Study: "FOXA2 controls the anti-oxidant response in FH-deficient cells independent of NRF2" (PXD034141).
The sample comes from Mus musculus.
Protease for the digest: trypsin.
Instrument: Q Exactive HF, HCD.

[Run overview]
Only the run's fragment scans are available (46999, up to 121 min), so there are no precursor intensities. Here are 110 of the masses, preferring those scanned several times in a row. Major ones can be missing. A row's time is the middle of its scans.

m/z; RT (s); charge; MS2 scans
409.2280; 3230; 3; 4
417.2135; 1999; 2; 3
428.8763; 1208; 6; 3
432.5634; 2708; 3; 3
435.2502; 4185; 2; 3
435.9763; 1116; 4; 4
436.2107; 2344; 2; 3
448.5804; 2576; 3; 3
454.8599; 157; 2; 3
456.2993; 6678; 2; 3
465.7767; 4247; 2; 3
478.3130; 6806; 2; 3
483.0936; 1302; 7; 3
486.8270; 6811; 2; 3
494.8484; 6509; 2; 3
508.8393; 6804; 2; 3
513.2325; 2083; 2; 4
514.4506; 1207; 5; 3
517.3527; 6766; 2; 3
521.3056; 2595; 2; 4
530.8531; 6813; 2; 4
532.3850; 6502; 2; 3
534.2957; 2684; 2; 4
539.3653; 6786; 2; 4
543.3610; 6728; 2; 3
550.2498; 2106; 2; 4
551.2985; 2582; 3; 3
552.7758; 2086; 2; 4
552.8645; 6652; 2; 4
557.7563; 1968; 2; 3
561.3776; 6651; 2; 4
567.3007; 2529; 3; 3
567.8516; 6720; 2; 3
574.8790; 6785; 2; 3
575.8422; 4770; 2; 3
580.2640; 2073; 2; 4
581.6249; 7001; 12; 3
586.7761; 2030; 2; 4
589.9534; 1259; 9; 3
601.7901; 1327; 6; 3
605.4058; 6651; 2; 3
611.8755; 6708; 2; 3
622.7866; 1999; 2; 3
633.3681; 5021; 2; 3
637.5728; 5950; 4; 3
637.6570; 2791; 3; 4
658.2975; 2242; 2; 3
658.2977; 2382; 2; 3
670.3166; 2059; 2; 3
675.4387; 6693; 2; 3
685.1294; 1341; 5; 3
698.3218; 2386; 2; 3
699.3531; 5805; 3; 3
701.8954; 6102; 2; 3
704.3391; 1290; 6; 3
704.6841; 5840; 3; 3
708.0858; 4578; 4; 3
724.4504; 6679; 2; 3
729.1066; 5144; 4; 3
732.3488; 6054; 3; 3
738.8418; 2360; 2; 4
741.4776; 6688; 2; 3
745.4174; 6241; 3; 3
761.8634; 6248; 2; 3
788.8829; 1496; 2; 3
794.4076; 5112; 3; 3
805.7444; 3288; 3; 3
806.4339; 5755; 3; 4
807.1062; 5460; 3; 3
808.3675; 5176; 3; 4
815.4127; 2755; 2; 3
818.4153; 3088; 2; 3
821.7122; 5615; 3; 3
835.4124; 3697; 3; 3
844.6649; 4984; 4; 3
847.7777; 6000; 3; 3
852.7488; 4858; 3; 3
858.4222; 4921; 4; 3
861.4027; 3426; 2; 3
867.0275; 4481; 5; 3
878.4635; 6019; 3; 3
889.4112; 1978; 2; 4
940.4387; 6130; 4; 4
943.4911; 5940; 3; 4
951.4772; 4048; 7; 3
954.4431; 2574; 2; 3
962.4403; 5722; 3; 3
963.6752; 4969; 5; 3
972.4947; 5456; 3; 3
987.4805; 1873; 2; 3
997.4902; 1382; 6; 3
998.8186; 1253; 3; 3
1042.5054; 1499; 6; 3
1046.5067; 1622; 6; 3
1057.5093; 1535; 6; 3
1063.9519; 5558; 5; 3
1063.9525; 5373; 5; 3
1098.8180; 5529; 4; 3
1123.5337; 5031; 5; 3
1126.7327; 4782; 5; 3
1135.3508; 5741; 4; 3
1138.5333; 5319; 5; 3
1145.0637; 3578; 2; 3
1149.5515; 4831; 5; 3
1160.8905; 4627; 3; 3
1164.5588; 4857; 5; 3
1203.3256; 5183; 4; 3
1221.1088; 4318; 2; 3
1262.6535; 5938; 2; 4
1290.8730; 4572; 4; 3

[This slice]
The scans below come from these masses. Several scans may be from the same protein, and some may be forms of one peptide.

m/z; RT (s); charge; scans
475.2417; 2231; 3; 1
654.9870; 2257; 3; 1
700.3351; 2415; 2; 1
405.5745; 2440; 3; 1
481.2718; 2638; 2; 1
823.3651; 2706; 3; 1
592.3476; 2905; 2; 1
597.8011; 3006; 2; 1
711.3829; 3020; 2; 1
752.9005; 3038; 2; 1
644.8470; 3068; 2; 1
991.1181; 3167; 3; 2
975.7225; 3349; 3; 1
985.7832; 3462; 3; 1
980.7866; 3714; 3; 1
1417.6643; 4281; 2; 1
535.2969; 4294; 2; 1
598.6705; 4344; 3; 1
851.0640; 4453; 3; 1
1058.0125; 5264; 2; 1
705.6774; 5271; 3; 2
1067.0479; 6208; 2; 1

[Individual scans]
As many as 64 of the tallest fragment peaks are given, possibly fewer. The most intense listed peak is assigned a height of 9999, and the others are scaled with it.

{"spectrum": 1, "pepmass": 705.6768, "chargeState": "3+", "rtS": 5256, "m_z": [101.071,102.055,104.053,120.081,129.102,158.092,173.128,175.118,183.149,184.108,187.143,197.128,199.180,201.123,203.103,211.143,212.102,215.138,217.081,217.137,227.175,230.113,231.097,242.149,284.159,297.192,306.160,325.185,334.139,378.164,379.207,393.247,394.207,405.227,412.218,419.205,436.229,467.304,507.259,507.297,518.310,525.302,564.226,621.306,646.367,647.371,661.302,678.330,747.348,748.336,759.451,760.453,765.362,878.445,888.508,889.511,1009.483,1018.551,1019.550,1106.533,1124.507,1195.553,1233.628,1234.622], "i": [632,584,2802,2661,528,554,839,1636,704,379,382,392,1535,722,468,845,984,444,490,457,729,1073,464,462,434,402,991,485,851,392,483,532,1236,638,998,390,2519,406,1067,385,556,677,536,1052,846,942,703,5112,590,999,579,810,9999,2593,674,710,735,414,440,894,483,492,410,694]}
Proposed peptide: AGTLSITEFADMLSGNAGGFR
Reliability: 99%
Source protein: Plectin (Plec, Q9QXS1)
Identified fragments: a2 101.071, immonium E 102.055, immonium M 104.053, immonium F 120.081, y1-NH3 158.092, internal LS-CO 173.128, y1 175.118, internal TL-CO 187.143, internal TL-H2O 197.128, internal LS 201.123, internal TE-CO 203.103, b3-H2O 212.102, internal TL 215.138, b3 230.113, internal TE 231.097, b4-H2O 325.185, internal FAD 334.139, internal TEF 378.164, y3 379.207, b5-H2O 412.218, y4-NH3 419.205, y4 436.229, b6-H2O 525.302, y6 621.306, y7-NH3 661.302, y7 678.330, y8-H2O 747.348, y8-NH3 748.336, y8 765.362, y9 878.445, y10 1009.483, b11 1106.533, y11 1124.507, y12 1195.553

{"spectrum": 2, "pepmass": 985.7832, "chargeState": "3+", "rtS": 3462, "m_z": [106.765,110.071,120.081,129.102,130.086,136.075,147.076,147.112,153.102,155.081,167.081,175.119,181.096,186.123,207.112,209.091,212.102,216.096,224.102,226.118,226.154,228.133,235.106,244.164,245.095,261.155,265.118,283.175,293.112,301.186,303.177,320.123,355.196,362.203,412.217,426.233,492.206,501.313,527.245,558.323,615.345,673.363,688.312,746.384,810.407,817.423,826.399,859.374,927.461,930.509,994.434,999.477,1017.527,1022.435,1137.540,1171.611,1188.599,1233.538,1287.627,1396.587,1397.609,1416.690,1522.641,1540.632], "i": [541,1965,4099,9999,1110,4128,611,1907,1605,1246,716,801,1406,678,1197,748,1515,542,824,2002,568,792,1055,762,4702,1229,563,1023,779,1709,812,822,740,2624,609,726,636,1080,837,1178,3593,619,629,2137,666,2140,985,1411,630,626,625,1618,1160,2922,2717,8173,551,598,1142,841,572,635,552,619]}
Proposed peptide: AYEQVMHYPGGYGSPM(+15.99)PGSLAMGPVTNK
Reliability: 99%
Source protein: Forkhead box A2 (Foxa2, G5E8P5)
Identified fragments: immonium H 110.071, y1-H2O 129.102, y1-NH3 130.086, immonium Y 136.075, y1 147.112, internal PG 155.081, a2 207.112, internal PGG 212.102, internal TN 216.096, internal QV 228.133, b2 235.106, internal PM(+15.99) 245.095, y2 261.155, internal YE-CO 265.118, internal YE 293.112, internal PGSL 355.196, y3 362.203, internal PVTN 412.217, internal PGSLA 426.233, b4 492.206, y5 558.323, y6 615.345, y7 746.384, y8 817.423, b7 859.374, y9 930.509, b8 1022.435, y12 1171.611, b11 1233.538, b12 1396.587, b14-H2O 1522.641

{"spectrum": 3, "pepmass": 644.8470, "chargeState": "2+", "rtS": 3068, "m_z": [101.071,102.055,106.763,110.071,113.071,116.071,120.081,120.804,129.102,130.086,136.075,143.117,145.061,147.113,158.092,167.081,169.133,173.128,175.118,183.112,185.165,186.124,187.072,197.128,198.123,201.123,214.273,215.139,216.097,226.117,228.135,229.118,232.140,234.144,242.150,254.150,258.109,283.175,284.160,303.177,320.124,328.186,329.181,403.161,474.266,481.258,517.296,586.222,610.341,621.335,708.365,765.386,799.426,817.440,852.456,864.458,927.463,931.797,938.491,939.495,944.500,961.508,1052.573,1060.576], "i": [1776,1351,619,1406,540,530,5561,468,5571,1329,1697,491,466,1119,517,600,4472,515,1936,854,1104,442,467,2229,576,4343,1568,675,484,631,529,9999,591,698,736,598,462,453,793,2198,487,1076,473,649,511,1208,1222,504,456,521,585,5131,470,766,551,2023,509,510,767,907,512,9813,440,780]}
Proposed peptide: VEVPVGSFK(+114.03)GR
Reliability: 90%
Source protein: Plectin (Plec, Q9QXS1)
Identified fragments: immonium E 102.055, immonium F 120.081, internal GS 145.061, y1-NH3 158.092, internal VP-CO 169.133, y1 175.118, internal VP 197.128, a2 201.123, b2 229.118, y2 232.140, internal PVG 254.150, b3 328.186, y3 474.266, y8(2+) 481.258, y4 621.335, y5 708.365, y6 765.386, y7 864.458, y8 961.508, y9 1060.576

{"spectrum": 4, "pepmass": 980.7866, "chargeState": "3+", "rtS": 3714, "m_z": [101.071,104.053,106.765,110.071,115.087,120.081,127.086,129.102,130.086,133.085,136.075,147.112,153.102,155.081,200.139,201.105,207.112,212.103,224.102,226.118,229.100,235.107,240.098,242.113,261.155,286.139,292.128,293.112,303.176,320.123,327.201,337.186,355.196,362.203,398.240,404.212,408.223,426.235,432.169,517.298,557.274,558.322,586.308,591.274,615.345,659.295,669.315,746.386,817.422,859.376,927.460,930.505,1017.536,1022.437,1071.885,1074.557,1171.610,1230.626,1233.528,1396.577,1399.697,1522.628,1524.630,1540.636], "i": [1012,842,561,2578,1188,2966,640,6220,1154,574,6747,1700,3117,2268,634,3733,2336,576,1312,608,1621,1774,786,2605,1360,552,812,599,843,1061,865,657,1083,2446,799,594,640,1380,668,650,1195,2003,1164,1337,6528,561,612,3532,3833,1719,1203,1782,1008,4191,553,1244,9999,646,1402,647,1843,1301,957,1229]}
Proposed peptide: AYEQVMHYPGGYGSPMPGSLAMGPVTNK via the M+1 peak
Reliability: 99%
Source protein: Forkhead box A2 (Foxa2, G5E8P5)
Identified fragments: immonium Q 101.071, immonium M 104.053, immonium H 110.071, internal PG-CO 127.086, y1-H2O 129.102, y1-NH3 130.086, immonium Y 136.075, y1 147.112, internal PG 155.081, internal PM-CO 201.105, a2 207.112, internal PGG 212.103, internal GSP-H2O 224.102, internal PM 229.100, b2 235.107, internal GSP 242.113, y2 261.155, internal YE 293.112, internal PGSL 355.196, y3 362.203, internal PGSLA 426.235, internal MHY 432.169, internal PGSLAM 557.274, y5 558.322, y12(2+) 586.308, b5 591.274, y6 615.345, y7 746.386, y8 817.422, b7 859.376, y9 930.505, y10 1017.536, b8 1022.437, y11 1074.557, y12 1171.610, b11 1233.528, y14 1399.697, b14-H2O 1522.628, b14 1540.636

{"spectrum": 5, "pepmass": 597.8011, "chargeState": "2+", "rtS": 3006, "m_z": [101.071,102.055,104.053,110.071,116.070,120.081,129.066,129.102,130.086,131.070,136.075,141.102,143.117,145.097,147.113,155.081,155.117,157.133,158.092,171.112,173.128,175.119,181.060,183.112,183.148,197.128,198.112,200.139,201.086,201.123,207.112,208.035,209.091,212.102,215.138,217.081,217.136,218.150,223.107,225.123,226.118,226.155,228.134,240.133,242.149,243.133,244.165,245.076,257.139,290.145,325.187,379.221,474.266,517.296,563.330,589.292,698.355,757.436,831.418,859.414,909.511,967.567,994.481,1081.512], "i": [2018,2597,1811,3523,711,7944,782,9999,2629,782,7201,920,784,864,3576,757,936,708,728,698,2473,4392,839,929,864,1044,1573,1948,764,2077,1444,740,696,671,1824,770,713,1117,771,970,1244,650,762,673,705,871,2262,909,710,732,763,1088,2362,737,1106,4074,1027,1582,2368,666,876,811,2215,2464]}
Proposed peptide: ISYK(+114.03)DALDR
Reliability: 90%
Source protein: Plectin (Plec, Q9QXS1)
Identified fragments: immonium Y 136.075, y1-NH3 158.092, a2 173.128, y1 175.119, b2-H2O 183.112, b2 201.123, y2 290.145, y4 474.266, y5 589.292, y6 831.418, y7 994.481, y8 1081.512

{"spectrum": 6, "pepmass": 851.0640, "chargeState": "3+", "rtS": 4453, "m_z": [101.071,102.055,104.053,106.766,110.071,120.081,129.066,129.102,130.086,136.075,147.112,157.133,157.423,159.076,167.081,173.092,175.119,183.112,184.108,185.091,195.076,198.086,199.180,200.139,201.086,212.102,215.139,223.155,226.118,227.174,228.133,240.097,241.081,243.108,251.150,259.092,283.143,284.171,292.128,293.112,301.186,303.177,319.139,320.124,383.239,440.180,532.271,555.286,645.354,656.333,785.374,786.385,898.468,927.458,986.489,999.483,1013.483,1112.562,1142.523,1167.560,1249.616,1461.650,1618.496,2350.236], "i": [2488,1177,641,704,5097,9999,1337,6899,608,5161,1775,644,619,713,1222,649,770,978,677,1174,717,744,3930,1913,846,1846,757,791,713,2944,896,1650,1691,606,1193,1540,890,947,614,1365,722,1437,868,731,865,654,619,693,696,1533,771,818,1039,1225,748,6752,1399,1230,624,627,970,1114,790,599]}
Proposed peptide: ILAEEEELYGDFEDLETGDVHK
Reliability: 99%
Source protein: MKIAA0187 protein (Bms1, Q6ZQH0)
Identified fragments: immonium E 102.055, immonium H 110.071, immonium F 120.081, y1-H2O 129.102, y1-NH3 130.086, immonium Y 136.075, y1 147.112, internal TG 159.076, internal AE-CO 173.092, a2 199.180, internal AE 201.086, b2 227.174, internal EE-H2O 241.081, internal EE 259.092, y2 284.171, internal GDF 320.124, y3 383.239, y5 555.286, y6 656.333, y7 785.374, y8 898.468, b8 927.458, y9 1013.483, y10 1142.523, y13 1461.650

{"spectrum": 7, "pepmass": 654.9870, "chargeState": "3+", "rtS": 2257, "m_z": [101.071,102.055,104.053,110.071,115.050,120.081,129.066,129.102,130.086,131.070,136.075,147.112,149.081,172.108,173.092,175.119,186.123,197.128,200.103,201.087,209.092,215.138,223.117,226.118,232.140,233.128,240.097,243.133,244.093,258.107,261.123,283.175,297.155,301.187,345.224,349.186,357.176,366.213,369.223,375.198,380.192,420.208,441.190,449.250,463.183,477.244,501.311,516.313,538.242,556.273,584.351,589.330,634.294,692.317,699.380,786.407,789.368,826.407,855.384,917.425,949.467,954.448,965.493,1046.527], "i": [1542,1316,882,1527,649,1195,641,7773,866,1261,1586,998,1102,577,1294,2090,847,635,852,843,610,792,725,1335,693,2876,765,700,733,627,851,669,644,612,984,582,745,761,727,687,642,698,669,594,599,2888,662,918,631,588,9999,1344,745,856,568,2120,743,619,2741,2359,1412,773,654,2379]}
Proposed peptide: MTAHPPPGQPYSDPALQR
Reliability: 99%
Source protein: Melanoma inhibitory activity protein 2 (Mia2, Q91ZV0)
Identified fragments: immonium Q 101.071, immonium M 104.053, immonium H 110.071, immonium Y 136.075, y1 175.119, internal PPPG 349.186, internal PPGQ 380.192, b4 441.190, internal PYSD 463.183, internal PPPGQ 477.244, b5 538.242, y5 584.351, y6 699.380, y7 786.407, b8 789.368, b9 917.425, y8 949.467, y9 1046.527
Probable second peptide in the scan: GGELVYTDTEAR/2 at m/z 655.81, with b2 115.050, b3 244.093, b4 357.176, y3 375.198, y6 692.317, y7 855.384, y8 954.448

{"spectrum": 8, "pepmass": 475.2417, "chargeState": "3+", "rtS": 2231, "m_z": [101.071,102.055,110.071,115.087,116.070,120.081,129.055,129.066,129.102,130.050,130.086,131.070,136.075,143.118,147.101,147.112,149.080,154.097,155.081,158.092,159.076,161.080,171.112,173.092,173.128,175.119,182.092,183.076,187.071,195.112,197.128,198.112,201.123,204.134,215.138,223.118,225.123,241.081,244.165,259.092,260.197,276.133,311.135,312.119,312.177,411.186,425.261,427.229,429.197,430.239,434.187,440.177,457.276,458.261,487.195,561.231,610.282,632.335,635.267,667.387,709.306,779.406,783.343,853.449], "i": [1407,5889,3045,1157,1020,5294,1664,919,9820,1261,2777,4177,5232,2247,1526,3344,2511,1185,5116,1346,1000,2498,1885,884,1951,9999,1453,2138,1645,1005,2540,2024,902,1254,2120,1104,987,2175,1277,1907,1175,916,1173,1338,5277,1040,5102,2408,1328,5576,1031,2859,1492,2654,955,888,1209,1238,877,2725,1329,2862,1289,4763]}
Proposed peptide: QAEEIGEK(+114.03)LHR
Reliability: 90%
Source protein: Plectin (Plec, Q9QXS1)
Identified fragments: a1 101.071, immonium E 102.055, immonium H 110.071, y1-NH3 158.092, y1 175.119, b2-H2O 182.092, b2-NH3 183.076, b3-H2O 311.135, b3-NH3 312.119, y2 312.177, internal GEK(+114.03)-H2O 411.186, y3 425.261, y6(2+) 427.229, internal GEK(+114.03) 429.197, b4-H2O 440.177, b6-H2O 610.282, y4 667.387, y5-NH3 779.406, y6 853.449

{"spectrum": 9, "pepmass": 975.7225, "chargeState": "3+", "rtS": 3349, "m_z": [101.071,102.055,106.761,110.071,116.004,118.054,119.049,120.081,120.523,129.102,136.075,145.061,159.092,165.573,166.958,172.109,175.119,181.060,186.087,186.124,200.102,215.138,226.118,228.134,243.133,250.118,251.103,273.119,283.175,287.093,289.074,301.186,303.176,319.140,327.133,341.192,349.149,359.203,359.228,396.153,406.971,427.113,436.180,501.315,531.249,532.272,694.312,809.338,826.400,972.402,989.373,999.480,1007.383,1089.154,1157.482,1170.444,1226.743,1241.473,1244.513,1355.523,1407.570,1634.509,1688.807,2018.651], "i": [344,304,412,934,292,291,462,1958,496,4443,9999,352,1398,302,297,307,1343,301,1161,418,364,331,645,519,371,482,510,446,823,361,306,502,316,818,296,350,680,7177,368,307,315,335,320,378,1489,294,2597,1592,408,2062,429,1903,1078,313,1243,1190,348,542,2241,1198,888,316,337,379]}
Proposed peptide: SGWSSHSDYYANYYSGQYDYGDPSR
Reliability: 99%
Source protein: Protein transport protein Sec16A (Sec16a, E9QAT4)
Identified fragments: immonium Q 101.071, immonium H 110.071, immonium Y 136.075, b2 145.061, immonium W 159.092, y1 175.119, internal AN 186.087, internal YS 251.103, internal SGQ 273.119, internal YY 327.133, y3-H2O 341.192, internal YAN 349.149, y3 359.203, internal YSGQ 436.180, y5 531.249, y6 694.312, y7 809.338, y8 972.402, b9-H2O 989.373, b9 1007.383, y10 1157.482, b10 1170.444, b11 1241.473, y11 1244.513, b12 1355.523, y12 1407.570

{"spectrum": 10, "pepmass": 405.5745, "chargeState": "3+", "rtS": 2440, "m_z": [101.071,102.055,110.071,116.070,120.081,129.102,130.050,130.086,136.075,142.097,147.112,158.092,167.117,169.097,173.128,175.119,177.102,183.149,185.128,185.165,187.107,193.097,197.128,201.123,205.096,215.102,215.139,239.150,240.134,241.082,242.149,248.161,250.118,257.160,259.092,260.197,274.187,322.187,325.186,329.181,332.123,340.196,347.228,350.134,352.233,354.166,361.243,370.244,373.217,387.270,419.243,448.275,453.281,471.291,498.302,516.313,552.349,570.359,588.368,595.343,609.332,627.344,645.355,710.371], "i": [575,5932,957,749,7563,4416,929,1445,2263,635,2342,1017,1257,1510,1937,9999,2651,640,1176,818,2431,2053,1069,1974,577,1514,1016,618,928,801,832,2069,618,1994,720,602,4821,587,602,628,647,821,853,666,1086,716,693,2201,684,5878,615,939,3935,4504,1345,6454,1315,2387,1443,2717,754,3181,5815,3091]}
Proposed peptide: KQITVEELVR
Reliability: 99%
Source protein: Plectin (Plec, Q9QXS1)
Identified fragments: immonium Q 101.071, immonium E 102.055, b2-H2O(2+) 120.081, y1-NH3 158.092, internal TV-CO 173.128, y1 175.119, internal IT-H2O 197.128, internal TV 201.123, internal IT 215.139, b2-H2O 239.150, b2-NH3 240.134, internal EE-H2O 241.082, internal QI 242.149, b2 257.160, internal EE 259.092, y2 274.187, b3-H2O 352.233, b3 370.244, y3 387.270, b4-H2O 453.281, b4 471.291, y4-H2O 498.302, y4 516.313, b5-H2O 552.349, b5 570.359, y5-H2O 627.344, y5 645.355

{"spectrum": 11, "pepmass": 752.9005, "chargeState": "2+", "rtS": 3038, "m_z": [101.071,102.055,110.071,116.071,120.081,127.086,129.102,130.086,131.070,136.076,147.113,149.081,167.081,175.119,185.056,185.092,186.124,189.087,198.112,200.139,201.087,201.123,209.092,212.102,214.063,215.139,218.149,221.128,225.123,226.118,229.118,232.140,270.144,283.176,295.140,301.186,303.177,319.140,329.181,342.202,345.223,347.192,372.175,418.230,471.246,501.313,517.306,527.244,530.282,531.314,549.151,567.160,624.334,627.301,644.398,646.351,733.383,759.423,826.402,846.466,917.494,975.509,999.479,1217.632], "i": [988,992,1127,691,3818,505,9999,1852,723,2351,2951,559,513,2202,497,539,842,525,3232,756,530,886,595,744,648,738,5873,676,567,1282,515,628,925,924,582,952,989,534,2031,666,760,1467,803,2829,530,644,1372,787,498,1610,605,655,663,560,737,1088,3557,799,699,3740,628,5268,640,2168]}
Proposed peptide: TSVK(+114.03)ELSEVGSVR
Reliability: 90%
Source protein: Plectin (Plec, Q9QXS1)
Identified fragments: immonium E 102.055, y1 175.119, b2 189.087, b3-H2O 270.144, internal VK(+114.03)E 471.246, y5 517.306, b4 530.282, y6 646.351, y7 733.383, y8 846.466, y9 975.509, y10 1217.632

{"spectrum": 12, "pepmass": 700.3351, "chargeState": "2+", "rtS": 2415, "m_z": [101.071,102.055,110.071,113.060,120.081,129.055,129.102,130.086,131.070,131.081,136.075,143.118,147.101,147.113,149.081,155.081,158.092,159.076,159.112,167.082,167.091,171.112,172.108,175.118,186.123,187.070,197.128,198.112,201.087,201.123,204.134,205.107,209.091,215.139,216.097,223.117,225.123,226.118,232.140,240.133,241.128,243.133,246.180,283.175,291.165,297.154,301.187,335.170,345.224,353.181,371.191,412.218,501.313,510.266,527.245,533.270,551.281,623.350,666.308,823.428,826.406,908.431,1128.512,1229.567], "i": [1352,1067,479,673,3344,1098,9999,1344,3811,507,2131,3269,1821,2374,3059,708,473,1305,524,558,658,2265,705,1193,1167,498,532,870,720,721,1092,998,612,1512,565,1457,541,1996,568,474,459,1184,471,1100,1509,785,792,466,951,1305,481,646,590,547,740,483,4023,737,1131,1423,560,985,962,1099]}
Proposed peptide: AVTGYK(+114.03)DPYSGK
Reliability: 90%
Source protein: Plectin (Plec, Q9QXS1)
Identified fragments: y1-H2O 129.102, y1-NH3 130.086, immonium Y 136.075, a2 143.118, y1 147.113, b2 171.112, y2-H2O 186.123, y2 204.134, y3 291.165, y8-H2O(2+) 527.245, y5-H2O 533.270, y5 551.281, y6 666.308, y7 908.431, y9 1128.512, y10 1229.567

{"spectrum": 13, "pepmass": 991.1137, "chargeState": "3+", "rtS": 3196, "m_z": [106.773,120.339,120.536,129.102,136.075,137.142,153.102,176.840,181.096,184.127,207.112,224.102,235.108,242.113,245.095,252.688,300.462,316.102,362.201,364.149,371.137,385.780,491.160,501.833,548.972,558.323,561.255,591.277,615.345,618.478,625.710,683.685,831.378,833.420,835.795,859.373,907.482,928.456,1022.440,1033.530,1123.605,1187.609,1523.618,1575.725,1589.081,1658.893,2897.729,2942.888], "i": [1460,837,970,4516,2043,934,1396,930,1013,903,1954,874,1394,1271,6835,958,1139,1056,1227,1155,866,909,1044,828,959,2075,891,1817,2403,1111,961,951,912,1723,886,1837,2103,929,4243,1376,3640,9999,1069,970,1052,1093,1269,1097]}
Relative to scan 2, the neutral mass is about 15.99 Da heavier. The peaks in common include scan 2's b2, b7, b8, y3, y5 and y6. Shifted by that mass: scan 2's y8 to 833.420, y12 to 1187.609.
Proposed peptide: AYEQVMHYPGGYGSPM(+15.99)PGSLAM(+15.99)GPVTNK
Reliability: 90%
Source protein: Forkhead box A2 (Foxa2, G5E8P5)
Identified fragments: y1-H2O 129.102, immonium Y 136.075, a2 207.112, internal GSP-H2O 224.102, b2 235.108, internal GSP 242.113, internal PM(+15.99) 245.095, y3 362.201, b3 364.149, y5 558.323, b5 591.277, y6 615.345, a7 831.378, y8 833.420, b7 859.373, b8 1022.440, y10 1033.530, y12-CH4SO 1123.605, y12 1187.609, b14-NH3 1523.618, y16 1575.725

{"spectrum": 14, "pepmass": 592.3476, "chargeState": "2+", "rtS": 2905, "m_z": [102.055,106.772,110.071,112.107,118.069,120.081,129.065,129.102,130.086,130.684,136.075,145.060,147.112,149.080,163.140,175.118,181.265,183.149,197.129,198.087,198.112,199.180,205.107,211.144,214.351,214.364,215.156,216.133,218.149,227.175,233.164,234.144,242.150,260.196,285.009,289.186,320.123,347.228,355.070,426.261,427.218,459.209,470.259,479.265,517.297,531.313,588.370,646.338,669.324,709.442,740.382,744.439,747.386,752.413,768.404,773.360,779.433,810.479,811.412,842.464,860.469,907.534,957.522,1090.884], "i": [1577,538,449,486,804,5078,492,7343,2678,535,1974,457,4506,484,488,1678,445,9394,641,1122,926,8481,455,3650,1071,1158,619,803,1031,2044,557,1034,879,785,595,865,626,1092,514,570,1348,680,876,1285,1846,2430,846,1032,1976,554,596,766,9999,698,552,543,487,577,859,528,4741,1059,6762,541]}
Proposed peptide: LLPLTDK(+114.03)AAK
Reliability: 90%
Source protein: Plectin (Plec, Q9QXS1)
Identified fragments: y1-H2O 129.102, y1-NH3 130.086, y1 147.112, internal LP-CO 183.149, a2 199.180, internal LP 211.144, y2 218.149, b2 227.175, y3 289.186, internal PLTD 427.218, internal TDK(+114.03) 459.209, y8-H2O(2+) 470.259, y8(2+) 479.265, y4 531.313, y5 646.338, internal PLTDK(+114.03)A 740.382, y6 747.386, y7-H2O 842.464, y7 860.469, y8 957.522

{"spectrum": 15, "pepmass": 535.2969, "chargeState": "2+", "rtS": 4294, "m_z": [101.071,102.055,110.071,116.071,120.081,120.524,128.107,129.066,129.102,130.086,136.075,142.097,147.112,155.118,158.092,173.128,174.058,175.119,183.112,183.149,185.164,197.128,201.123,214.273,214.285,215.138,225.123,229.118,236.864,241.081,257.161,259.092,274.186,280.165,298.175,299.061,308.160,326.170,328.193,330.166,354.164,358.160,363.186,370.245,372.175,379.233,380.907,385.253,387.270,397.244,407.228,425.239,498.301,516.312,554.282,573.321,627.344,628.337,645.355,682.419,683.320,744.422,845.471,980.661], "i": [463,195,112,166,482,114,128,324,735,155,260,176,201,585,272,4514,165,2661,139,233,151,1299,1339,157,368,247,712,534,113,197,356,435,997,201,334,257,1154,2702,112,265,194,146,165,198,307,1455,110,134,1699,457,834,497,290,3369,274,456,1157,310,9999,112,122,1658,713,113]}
Compared with scan 10, this peptide measures about 145.12 Da lighter. Shared peaks include scan 10's y1, y2, y3, y4 and y5. Shifted by that mass: that scan's b3 to 225.123 (b2 here), b4 to 326.170 (b3 here), b5 to 425.239 (b4 here).
Proposed peptide: (-17.03)-QITVEELVR
Reliability: 99%
Source protein: Plectin (Plec, Q9QXS1)
Identified fragments: immonium Q 101.071, immonium E 102.055, y1-NH3 158.092, internal TV-CO 173.128, y1 175.119, internal TV-H2O 183.112, a2 197.128, internal TV 201.123, internal IT 215.138, b2 225.123, internal VE 229.118, internal EE-H2O 241.081, y2-NH3 257.161, internal EE 259.092, y2 274.186, a3 298.175, b3-H2O 308.160, b3 326.170, internal TVE 330.166, internal EEL-H2O 354.164, internal VEE 358.160, y3-NH3 370.245, internal EEL 372.175, y3 387.270, a4 397.244, b4-H2O 407.228, b4 425.239, y4-H2O 498.301, y4 516.312, b5 554.282, y5-H2O 627.344, y5 645.355, b6 683.320, y6 744.422, y7 845.471

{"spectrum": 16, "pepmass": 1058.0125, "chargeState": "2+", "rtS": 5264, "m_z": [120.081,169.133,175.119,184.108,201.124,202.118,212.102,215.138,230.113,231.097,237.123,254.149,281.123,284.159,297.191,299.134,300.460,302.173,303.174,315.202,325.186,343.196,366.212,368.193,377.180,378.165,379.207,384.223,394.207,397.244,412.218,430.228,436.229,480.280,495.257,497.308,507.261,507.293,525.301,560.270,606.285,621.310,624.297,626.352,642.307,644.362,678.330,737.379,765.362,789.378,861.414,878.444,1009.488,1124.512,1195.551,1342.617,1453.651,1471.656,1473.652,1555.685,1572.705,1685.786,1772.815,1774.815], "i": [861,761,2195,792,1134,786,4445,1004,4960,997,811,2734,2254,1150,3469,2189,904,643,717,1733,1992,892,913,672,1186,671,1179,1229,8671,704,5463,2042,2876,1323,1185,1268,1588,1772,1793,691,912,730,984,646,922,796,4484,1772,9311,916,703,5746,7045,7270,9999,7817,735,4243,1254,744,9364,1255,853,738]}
Same neutral mass as scan 1, at another charge and at about the same time. Shared peaks include that scan's y4, y6, y7, y8, y9, y10, y11 and y12.
Proposed peptide: AGTLSITEFADMLSGNAGGFR
Reliability: 99%
Source protein: Plectin (Plec, Q9QXS1)
Identified fragments: immonium F 120.081, y1 175.119, internal LS 201.124, a3 202.118, b3-H2O 212.102, internal TL 215.138, b3 230.113, internal TE 231.097, internal TLS-H2O 284.159, internal TLS 302.173, a4 315.202, b4-H2O 325.186, b4 343.196, internal TEF 378.165, y3 379.207, b5-H2O 412.218, b5 430.228, y4 436.229, y5 507.261, b6-H2O 525.301, y6 621.310, b7-H2O 626.352, b7 644.362, y7 678.330, y8 765.362, y9-NH3 861.414, y9 878.444, y10 1009.488, y11 1124.512, y12 1195.551, y13 1342.617, y14-H2O 1453.651, y14 1471.656, y15-NH3 1555.685, y15 1572.705, y16 1685.786, y17 1772.815

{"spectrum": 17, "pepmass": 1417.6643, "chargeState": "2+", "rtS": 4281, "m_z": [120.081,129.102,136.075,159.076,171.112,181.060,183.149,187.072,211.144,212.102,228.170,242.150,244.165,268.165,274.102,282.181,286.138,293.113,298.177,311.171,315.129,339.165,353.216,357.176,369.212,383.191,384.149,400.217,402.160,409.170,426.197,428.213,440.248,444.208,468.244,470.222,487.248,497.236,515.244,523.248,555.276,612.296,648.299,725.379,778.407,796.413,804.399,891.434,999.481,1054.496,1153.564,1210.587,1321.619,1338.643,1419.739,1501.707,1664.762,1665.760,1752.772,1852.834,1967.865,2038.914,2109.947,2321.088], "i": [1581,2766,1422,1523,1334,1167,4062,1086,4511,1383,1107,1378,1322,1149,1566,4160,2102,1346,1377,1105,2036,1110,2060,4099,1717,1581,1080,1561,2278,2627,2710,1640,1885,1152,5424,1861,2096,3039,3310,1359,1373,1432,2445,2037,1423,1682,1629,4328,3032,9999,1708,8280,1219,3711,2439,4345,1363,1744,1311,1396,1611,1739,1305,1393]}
Proposed peptide: AGLDASPLAADTSYYQGVYSRPIMNSS
Reliability: 99%
Source protein: Forkhead box A2 (Foxa2, G5E8P5)
Identified fragments: immonium Y 136.075, internal AS 159.076, internal GL 171.112, internal PL-CO 183.149, internal DA 187.072, internal PL 211.144, b3 242.150, internal DAS 274.102, internal PLA 282.181, internal GLD 286.138, internal SPL 298.177, b4-H2O 339.165, internal PLAA 353.216, b4 357.176, internal ASPL 369.212, a5 400.217, b5 428.213, internal PLAAD 468.244, a6 487.248, b6-H2O 497.236, b6 515.244, b7 612.296, y6 648.299, b8 725.379, b9-H2O 778.407, b9 796.413, y7 804.399, y8 891.434, y9 1054.496, y10 1153.564, y11 1210.587, b25(2+) 1321.619, y12 1338.643, y13 1501.707, y14 1664.762, y14 iso1 1665.760, y16 1852.834, y17 1967.865, y18 2038.914, y19 2109.947

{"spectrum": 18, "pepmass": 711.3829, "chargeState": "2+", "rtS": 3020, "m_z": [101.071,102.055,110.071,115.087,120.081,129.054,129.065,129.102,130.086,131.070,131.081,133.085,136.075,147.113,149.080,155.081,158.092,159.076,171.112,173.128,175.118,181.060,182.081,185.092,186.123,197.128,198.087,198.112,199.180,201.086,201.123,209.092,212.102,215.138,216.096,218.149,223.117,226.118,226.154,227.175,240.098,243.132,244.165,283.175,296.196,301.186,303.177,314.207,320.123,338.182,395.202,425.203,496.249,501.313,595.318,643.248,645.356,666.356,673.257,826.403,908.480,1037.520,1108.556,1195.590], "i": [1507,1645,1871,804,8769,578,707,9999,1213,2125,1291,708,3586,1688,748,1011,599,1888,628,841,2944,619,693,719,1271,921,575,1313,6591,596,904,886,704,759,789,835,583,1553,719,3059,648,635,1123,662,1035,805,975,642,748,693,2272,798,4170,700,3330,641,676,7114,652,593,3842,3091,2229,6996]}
Proposed peptide: LLSAEK(+114.03)AVTGYR
Reliability: 90%
Source protein: Plectin (Plec, Q9QXS1)
Identified fragments: immonium E 102.055, internal SA-CO 131.081, immonium Y 136.075, y1-NH3 158.092, internal SA 159.076, internal AV 171.112, internal LS-CO 173.128, y1 175.118, a2 199.180, internal AE 201.086, internal LS 201.123, b2 227.175, b3-H2O 296.196, b3 314.207, y2 338.182, y3 395.202, y4 496.249, y5 595.318, y6 666.356, y7 908.480, y8 1037.520, y9 1108.556, y10 1195.590

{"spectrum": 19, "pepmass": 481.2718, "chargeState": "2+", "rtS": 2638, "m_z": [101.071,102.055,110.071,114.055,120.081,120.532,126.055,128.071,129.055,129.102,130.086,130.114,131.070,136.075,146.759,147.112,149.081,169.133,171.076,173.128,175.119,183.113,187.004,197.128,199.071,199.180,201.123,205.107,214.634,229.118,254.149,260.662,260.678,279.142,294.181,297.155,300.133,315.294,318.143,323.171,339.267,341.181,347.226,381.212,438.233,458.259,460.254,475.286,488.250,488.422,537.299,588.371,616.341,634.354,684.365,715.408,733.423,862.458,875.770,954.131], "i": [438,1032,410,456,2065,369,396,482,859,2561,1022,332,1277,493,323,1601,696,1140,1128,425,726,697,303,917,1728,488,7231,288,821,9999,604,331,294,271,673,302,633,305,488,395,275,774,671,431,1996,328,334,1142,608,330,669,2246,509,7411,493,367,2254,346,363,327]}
Compared with scan 3, this peptide measures about 327.15 Da lighter. Shared peaks include scan 3's b2. Moved by the same mass: scan 3's y3 to 147.112 (y1 here), y4 to 294.181 (y2 here), y5 to 381.212 (y3 here), y6 to 438.233 (y4 here), y7 to 537.299 (y5 here).
Proposed peptide: VEVPVGSFK
Reliability: 99%
Source protein: Plectin (Plec, Q9QXS1)
Identified fragments: immonium E 102.055, immonium F 120.081, y1-H2O 129.102, y1-NH3 130.086, y1 147.112, internal VP-CO 169.133, internal VP 197.128, a2 201.123, b2 229.118, internal PVG 254.149, y2 294.181, internal PVGS 341.181, y3 381.212, y4 438.233, internal PVGSF 488.250, y5 537.299, y6-H2O 616.341, y6 634.354, y7-H2O 715.408, y7 733.423, y8 862.458

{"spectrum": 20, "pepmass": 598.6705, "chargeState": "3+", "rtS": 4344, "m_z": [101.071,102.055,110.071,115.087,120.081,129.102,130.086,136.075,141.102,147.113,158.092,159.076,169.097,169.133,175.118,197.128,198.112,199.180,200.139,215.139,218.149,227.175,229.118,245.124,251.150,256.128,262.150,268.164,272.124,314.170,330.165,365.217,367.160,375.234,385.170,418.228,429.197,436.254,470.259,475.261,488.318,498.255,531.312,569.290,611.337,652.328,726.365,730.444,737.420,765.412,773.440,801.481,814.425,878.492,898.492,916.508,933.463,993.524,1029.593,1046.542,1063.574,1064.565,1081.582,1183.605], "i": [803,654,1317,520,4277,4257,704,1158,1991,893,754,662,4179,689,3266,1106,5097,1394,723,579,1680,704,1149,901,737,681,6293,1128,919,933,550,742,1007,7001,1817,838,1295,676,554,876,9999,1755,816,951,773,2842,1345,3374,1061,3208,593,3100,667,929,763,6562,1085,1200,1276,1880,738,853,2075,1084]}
Proposed peptide: APVPASELLDAK(+114.03)ILSR
Reliability: 90%
Source protein: Plectin (Plec, Q9QXS1)
Identified fragments: immonium E 102.055, a2 141.102, y1-NH3 158.092, internal AS 159.076, b2 169.097, internal PV-CO 169.133, y1 175.118, internal PV 197.128, internal LL-CO 199.180, internal LL 227.175, internal LD 229.118, y2-NH3 245.124, internal PAS 256.128, y2 262.150, b3 268.164, internal AK(+114.03) 314.170, internal SEL 330.165, b4 365.217, y3 375.234, internal PASE 385.170, internal DAK(+114.03) 429.197, b5 436.254, y4 488.318, internal PASEL 498.255, internal PASELL 611.337, b7 652.328, y5 730.444, a8 737.420, b8 765.412, y6 801.481, b9 878.492, y7-H2O 898.492, y7 916.508, b10 993.524, y8 1029.593, b11-H2O 1046.542, b11 1064.565

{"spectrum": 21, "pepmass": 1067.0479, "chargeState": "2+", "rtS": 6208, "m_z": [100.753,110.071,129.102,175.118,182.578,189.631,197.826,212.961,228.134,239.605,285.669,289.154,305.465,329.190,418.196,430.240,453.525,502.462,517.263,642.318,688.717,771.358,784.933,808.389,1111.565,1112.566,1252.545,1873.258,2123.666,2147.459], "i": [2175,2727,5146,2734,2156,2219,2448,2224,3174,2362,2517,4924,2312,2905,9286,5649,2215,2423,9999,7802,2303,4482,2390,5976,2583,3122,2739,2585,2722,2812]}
Proposed peptide: (+27.99)-FLEVQYLTGGLIEPDTPGR
Reliability: 90%
Source protein: Plectin (Plec, Q9QXS1)
Identified fragments: y1 175.118, internal VQ 228.134, b2 289.154, y3 329.190, b3 418.196, y4 430.240, b4 517.263, y6 642.318, y7 771.358, b6 808.389, y11 1111.565, y11 iso1 1112.566

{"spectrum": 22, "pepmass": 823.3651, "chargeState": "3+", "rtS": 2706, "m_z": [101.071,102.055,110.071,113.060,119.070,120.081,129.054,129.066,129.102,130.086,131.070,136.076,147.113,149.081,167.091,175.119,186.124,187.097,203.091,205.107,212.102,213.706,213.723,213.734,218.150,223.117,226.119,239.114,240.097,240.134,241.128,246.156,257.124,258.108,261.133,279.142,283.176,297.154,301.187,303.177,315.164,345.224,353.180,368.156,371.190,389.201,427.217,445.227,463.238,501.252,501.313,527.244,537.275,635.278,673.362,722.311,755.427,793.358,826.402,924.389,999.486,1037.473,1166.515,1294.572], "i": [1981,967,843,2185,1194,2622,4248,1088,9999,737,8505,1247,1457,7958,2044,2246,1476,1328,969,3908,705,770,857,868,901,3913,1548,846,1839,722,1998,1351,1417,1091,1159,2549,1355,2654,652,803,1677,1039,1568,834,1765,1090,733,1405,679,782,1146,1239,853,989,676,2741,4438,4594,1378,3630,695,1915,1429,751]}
Proposed peptide: QQQQM(+15.99)EQEKQELMASMEEAR
Reliability: 99%
Source protein: Plectin (Plec, Q9QXS1)
Identified fragments: a1 101.071, immonium E 102.055, y1 175.119, b2-H2O 239.114, b2-NH3 240.097, y2 246.156, b2 257.124, internal QEL-H2O 353.180, b3-NH3 368.156, internal QEL 371.190, y5 635.278, y6 722.311, y8 924.389, y9 1037.473, y10 1166.515, y11 1294.572

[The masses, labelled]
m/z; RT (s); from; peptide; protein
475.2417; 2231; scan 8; QAEEIGEK(+114.03)LHR; Plec
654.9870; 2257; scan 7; MTAHPPPGQPYSDPALQR; Mia2
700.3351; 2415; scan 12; AVTGYK(+114.03)DPYSGK; Plec
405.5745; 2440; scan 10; KQITVEELVR; Plec
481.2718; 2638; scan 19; VEVPVGSFK; Plec
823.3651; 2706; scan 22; QQQQM(+15.99)EQEKQELMASMEEAR; Plec
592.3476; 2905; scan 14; LLPLTDK(+114.03)AAK; Plec
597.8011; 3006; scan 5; ISYK(+114.03)DALDR; Plec
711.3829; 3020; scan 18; LLSAEK(+114.03)AVTGYR; Plec
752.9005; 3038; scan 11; TSVK(+114.03)ELSEVGSVR; Plec
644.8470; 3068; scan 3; VEVPVGSFK(+114.03)GR; Plec
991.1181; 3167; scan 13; AYEQVMHYPGGYGSPM(+15.99)PGSLAM(+15.99)GPVTNK; Foxa2
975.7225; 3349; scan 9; SGWSSHSDYYANYYSGQYDYGDPSR; Sec16a
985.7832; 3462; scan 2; AYEQVMHYPGGYGSPM(+15.99)PGSLAMGPVTNK; Foxa2
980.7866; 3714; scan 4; AYEQVMHYPGGYGSPMPGSLAMGPVTNK via the M+1 peak; Foxa2
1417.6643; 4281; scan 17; AGLDASPLAADTSYYQGVYSRPIMNSS; Foxa2
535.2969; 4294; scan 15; (-17.03)-QITVEELVR; Plec
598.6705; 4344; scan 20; APVPASELLDAK(+114.03)ILSR; Plec
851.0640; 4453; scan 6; ILAEEEELYGDFEDLETGDVHK; Bms1
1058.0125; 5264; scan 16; AGTLSITEFADMLSGNAGGFR; Plec
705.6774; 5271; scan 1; AGTLSITEFADMLSGNAGGFR; Plec
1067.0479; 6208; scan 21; (+27.99)-FLEVQYLTGGLIEPDTPGR; Plec

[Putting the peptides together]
- Scans 1, 3, 5, 8, 10, 11, 12, 14, 15, 16, 18, 19, 20, 21 and 22: 14 peptides of Plectin (Plec, Q9QXS1). These scans cover residues 2554-2564, 2682-2701, 3025-3034, 3239-3250, 3383-3393, 3454-3469, 3480-3492, 4034-4043, 4154-4165, 4368-4388, 4531-4549 and 4588-4596 of its 4691 residues.
- Scans 2, 4, 13 and 17: 2 peptides of Forkhead box A2 (Foxa2, G5E8P5). These scans cover residues 411-465 of its 465 residues.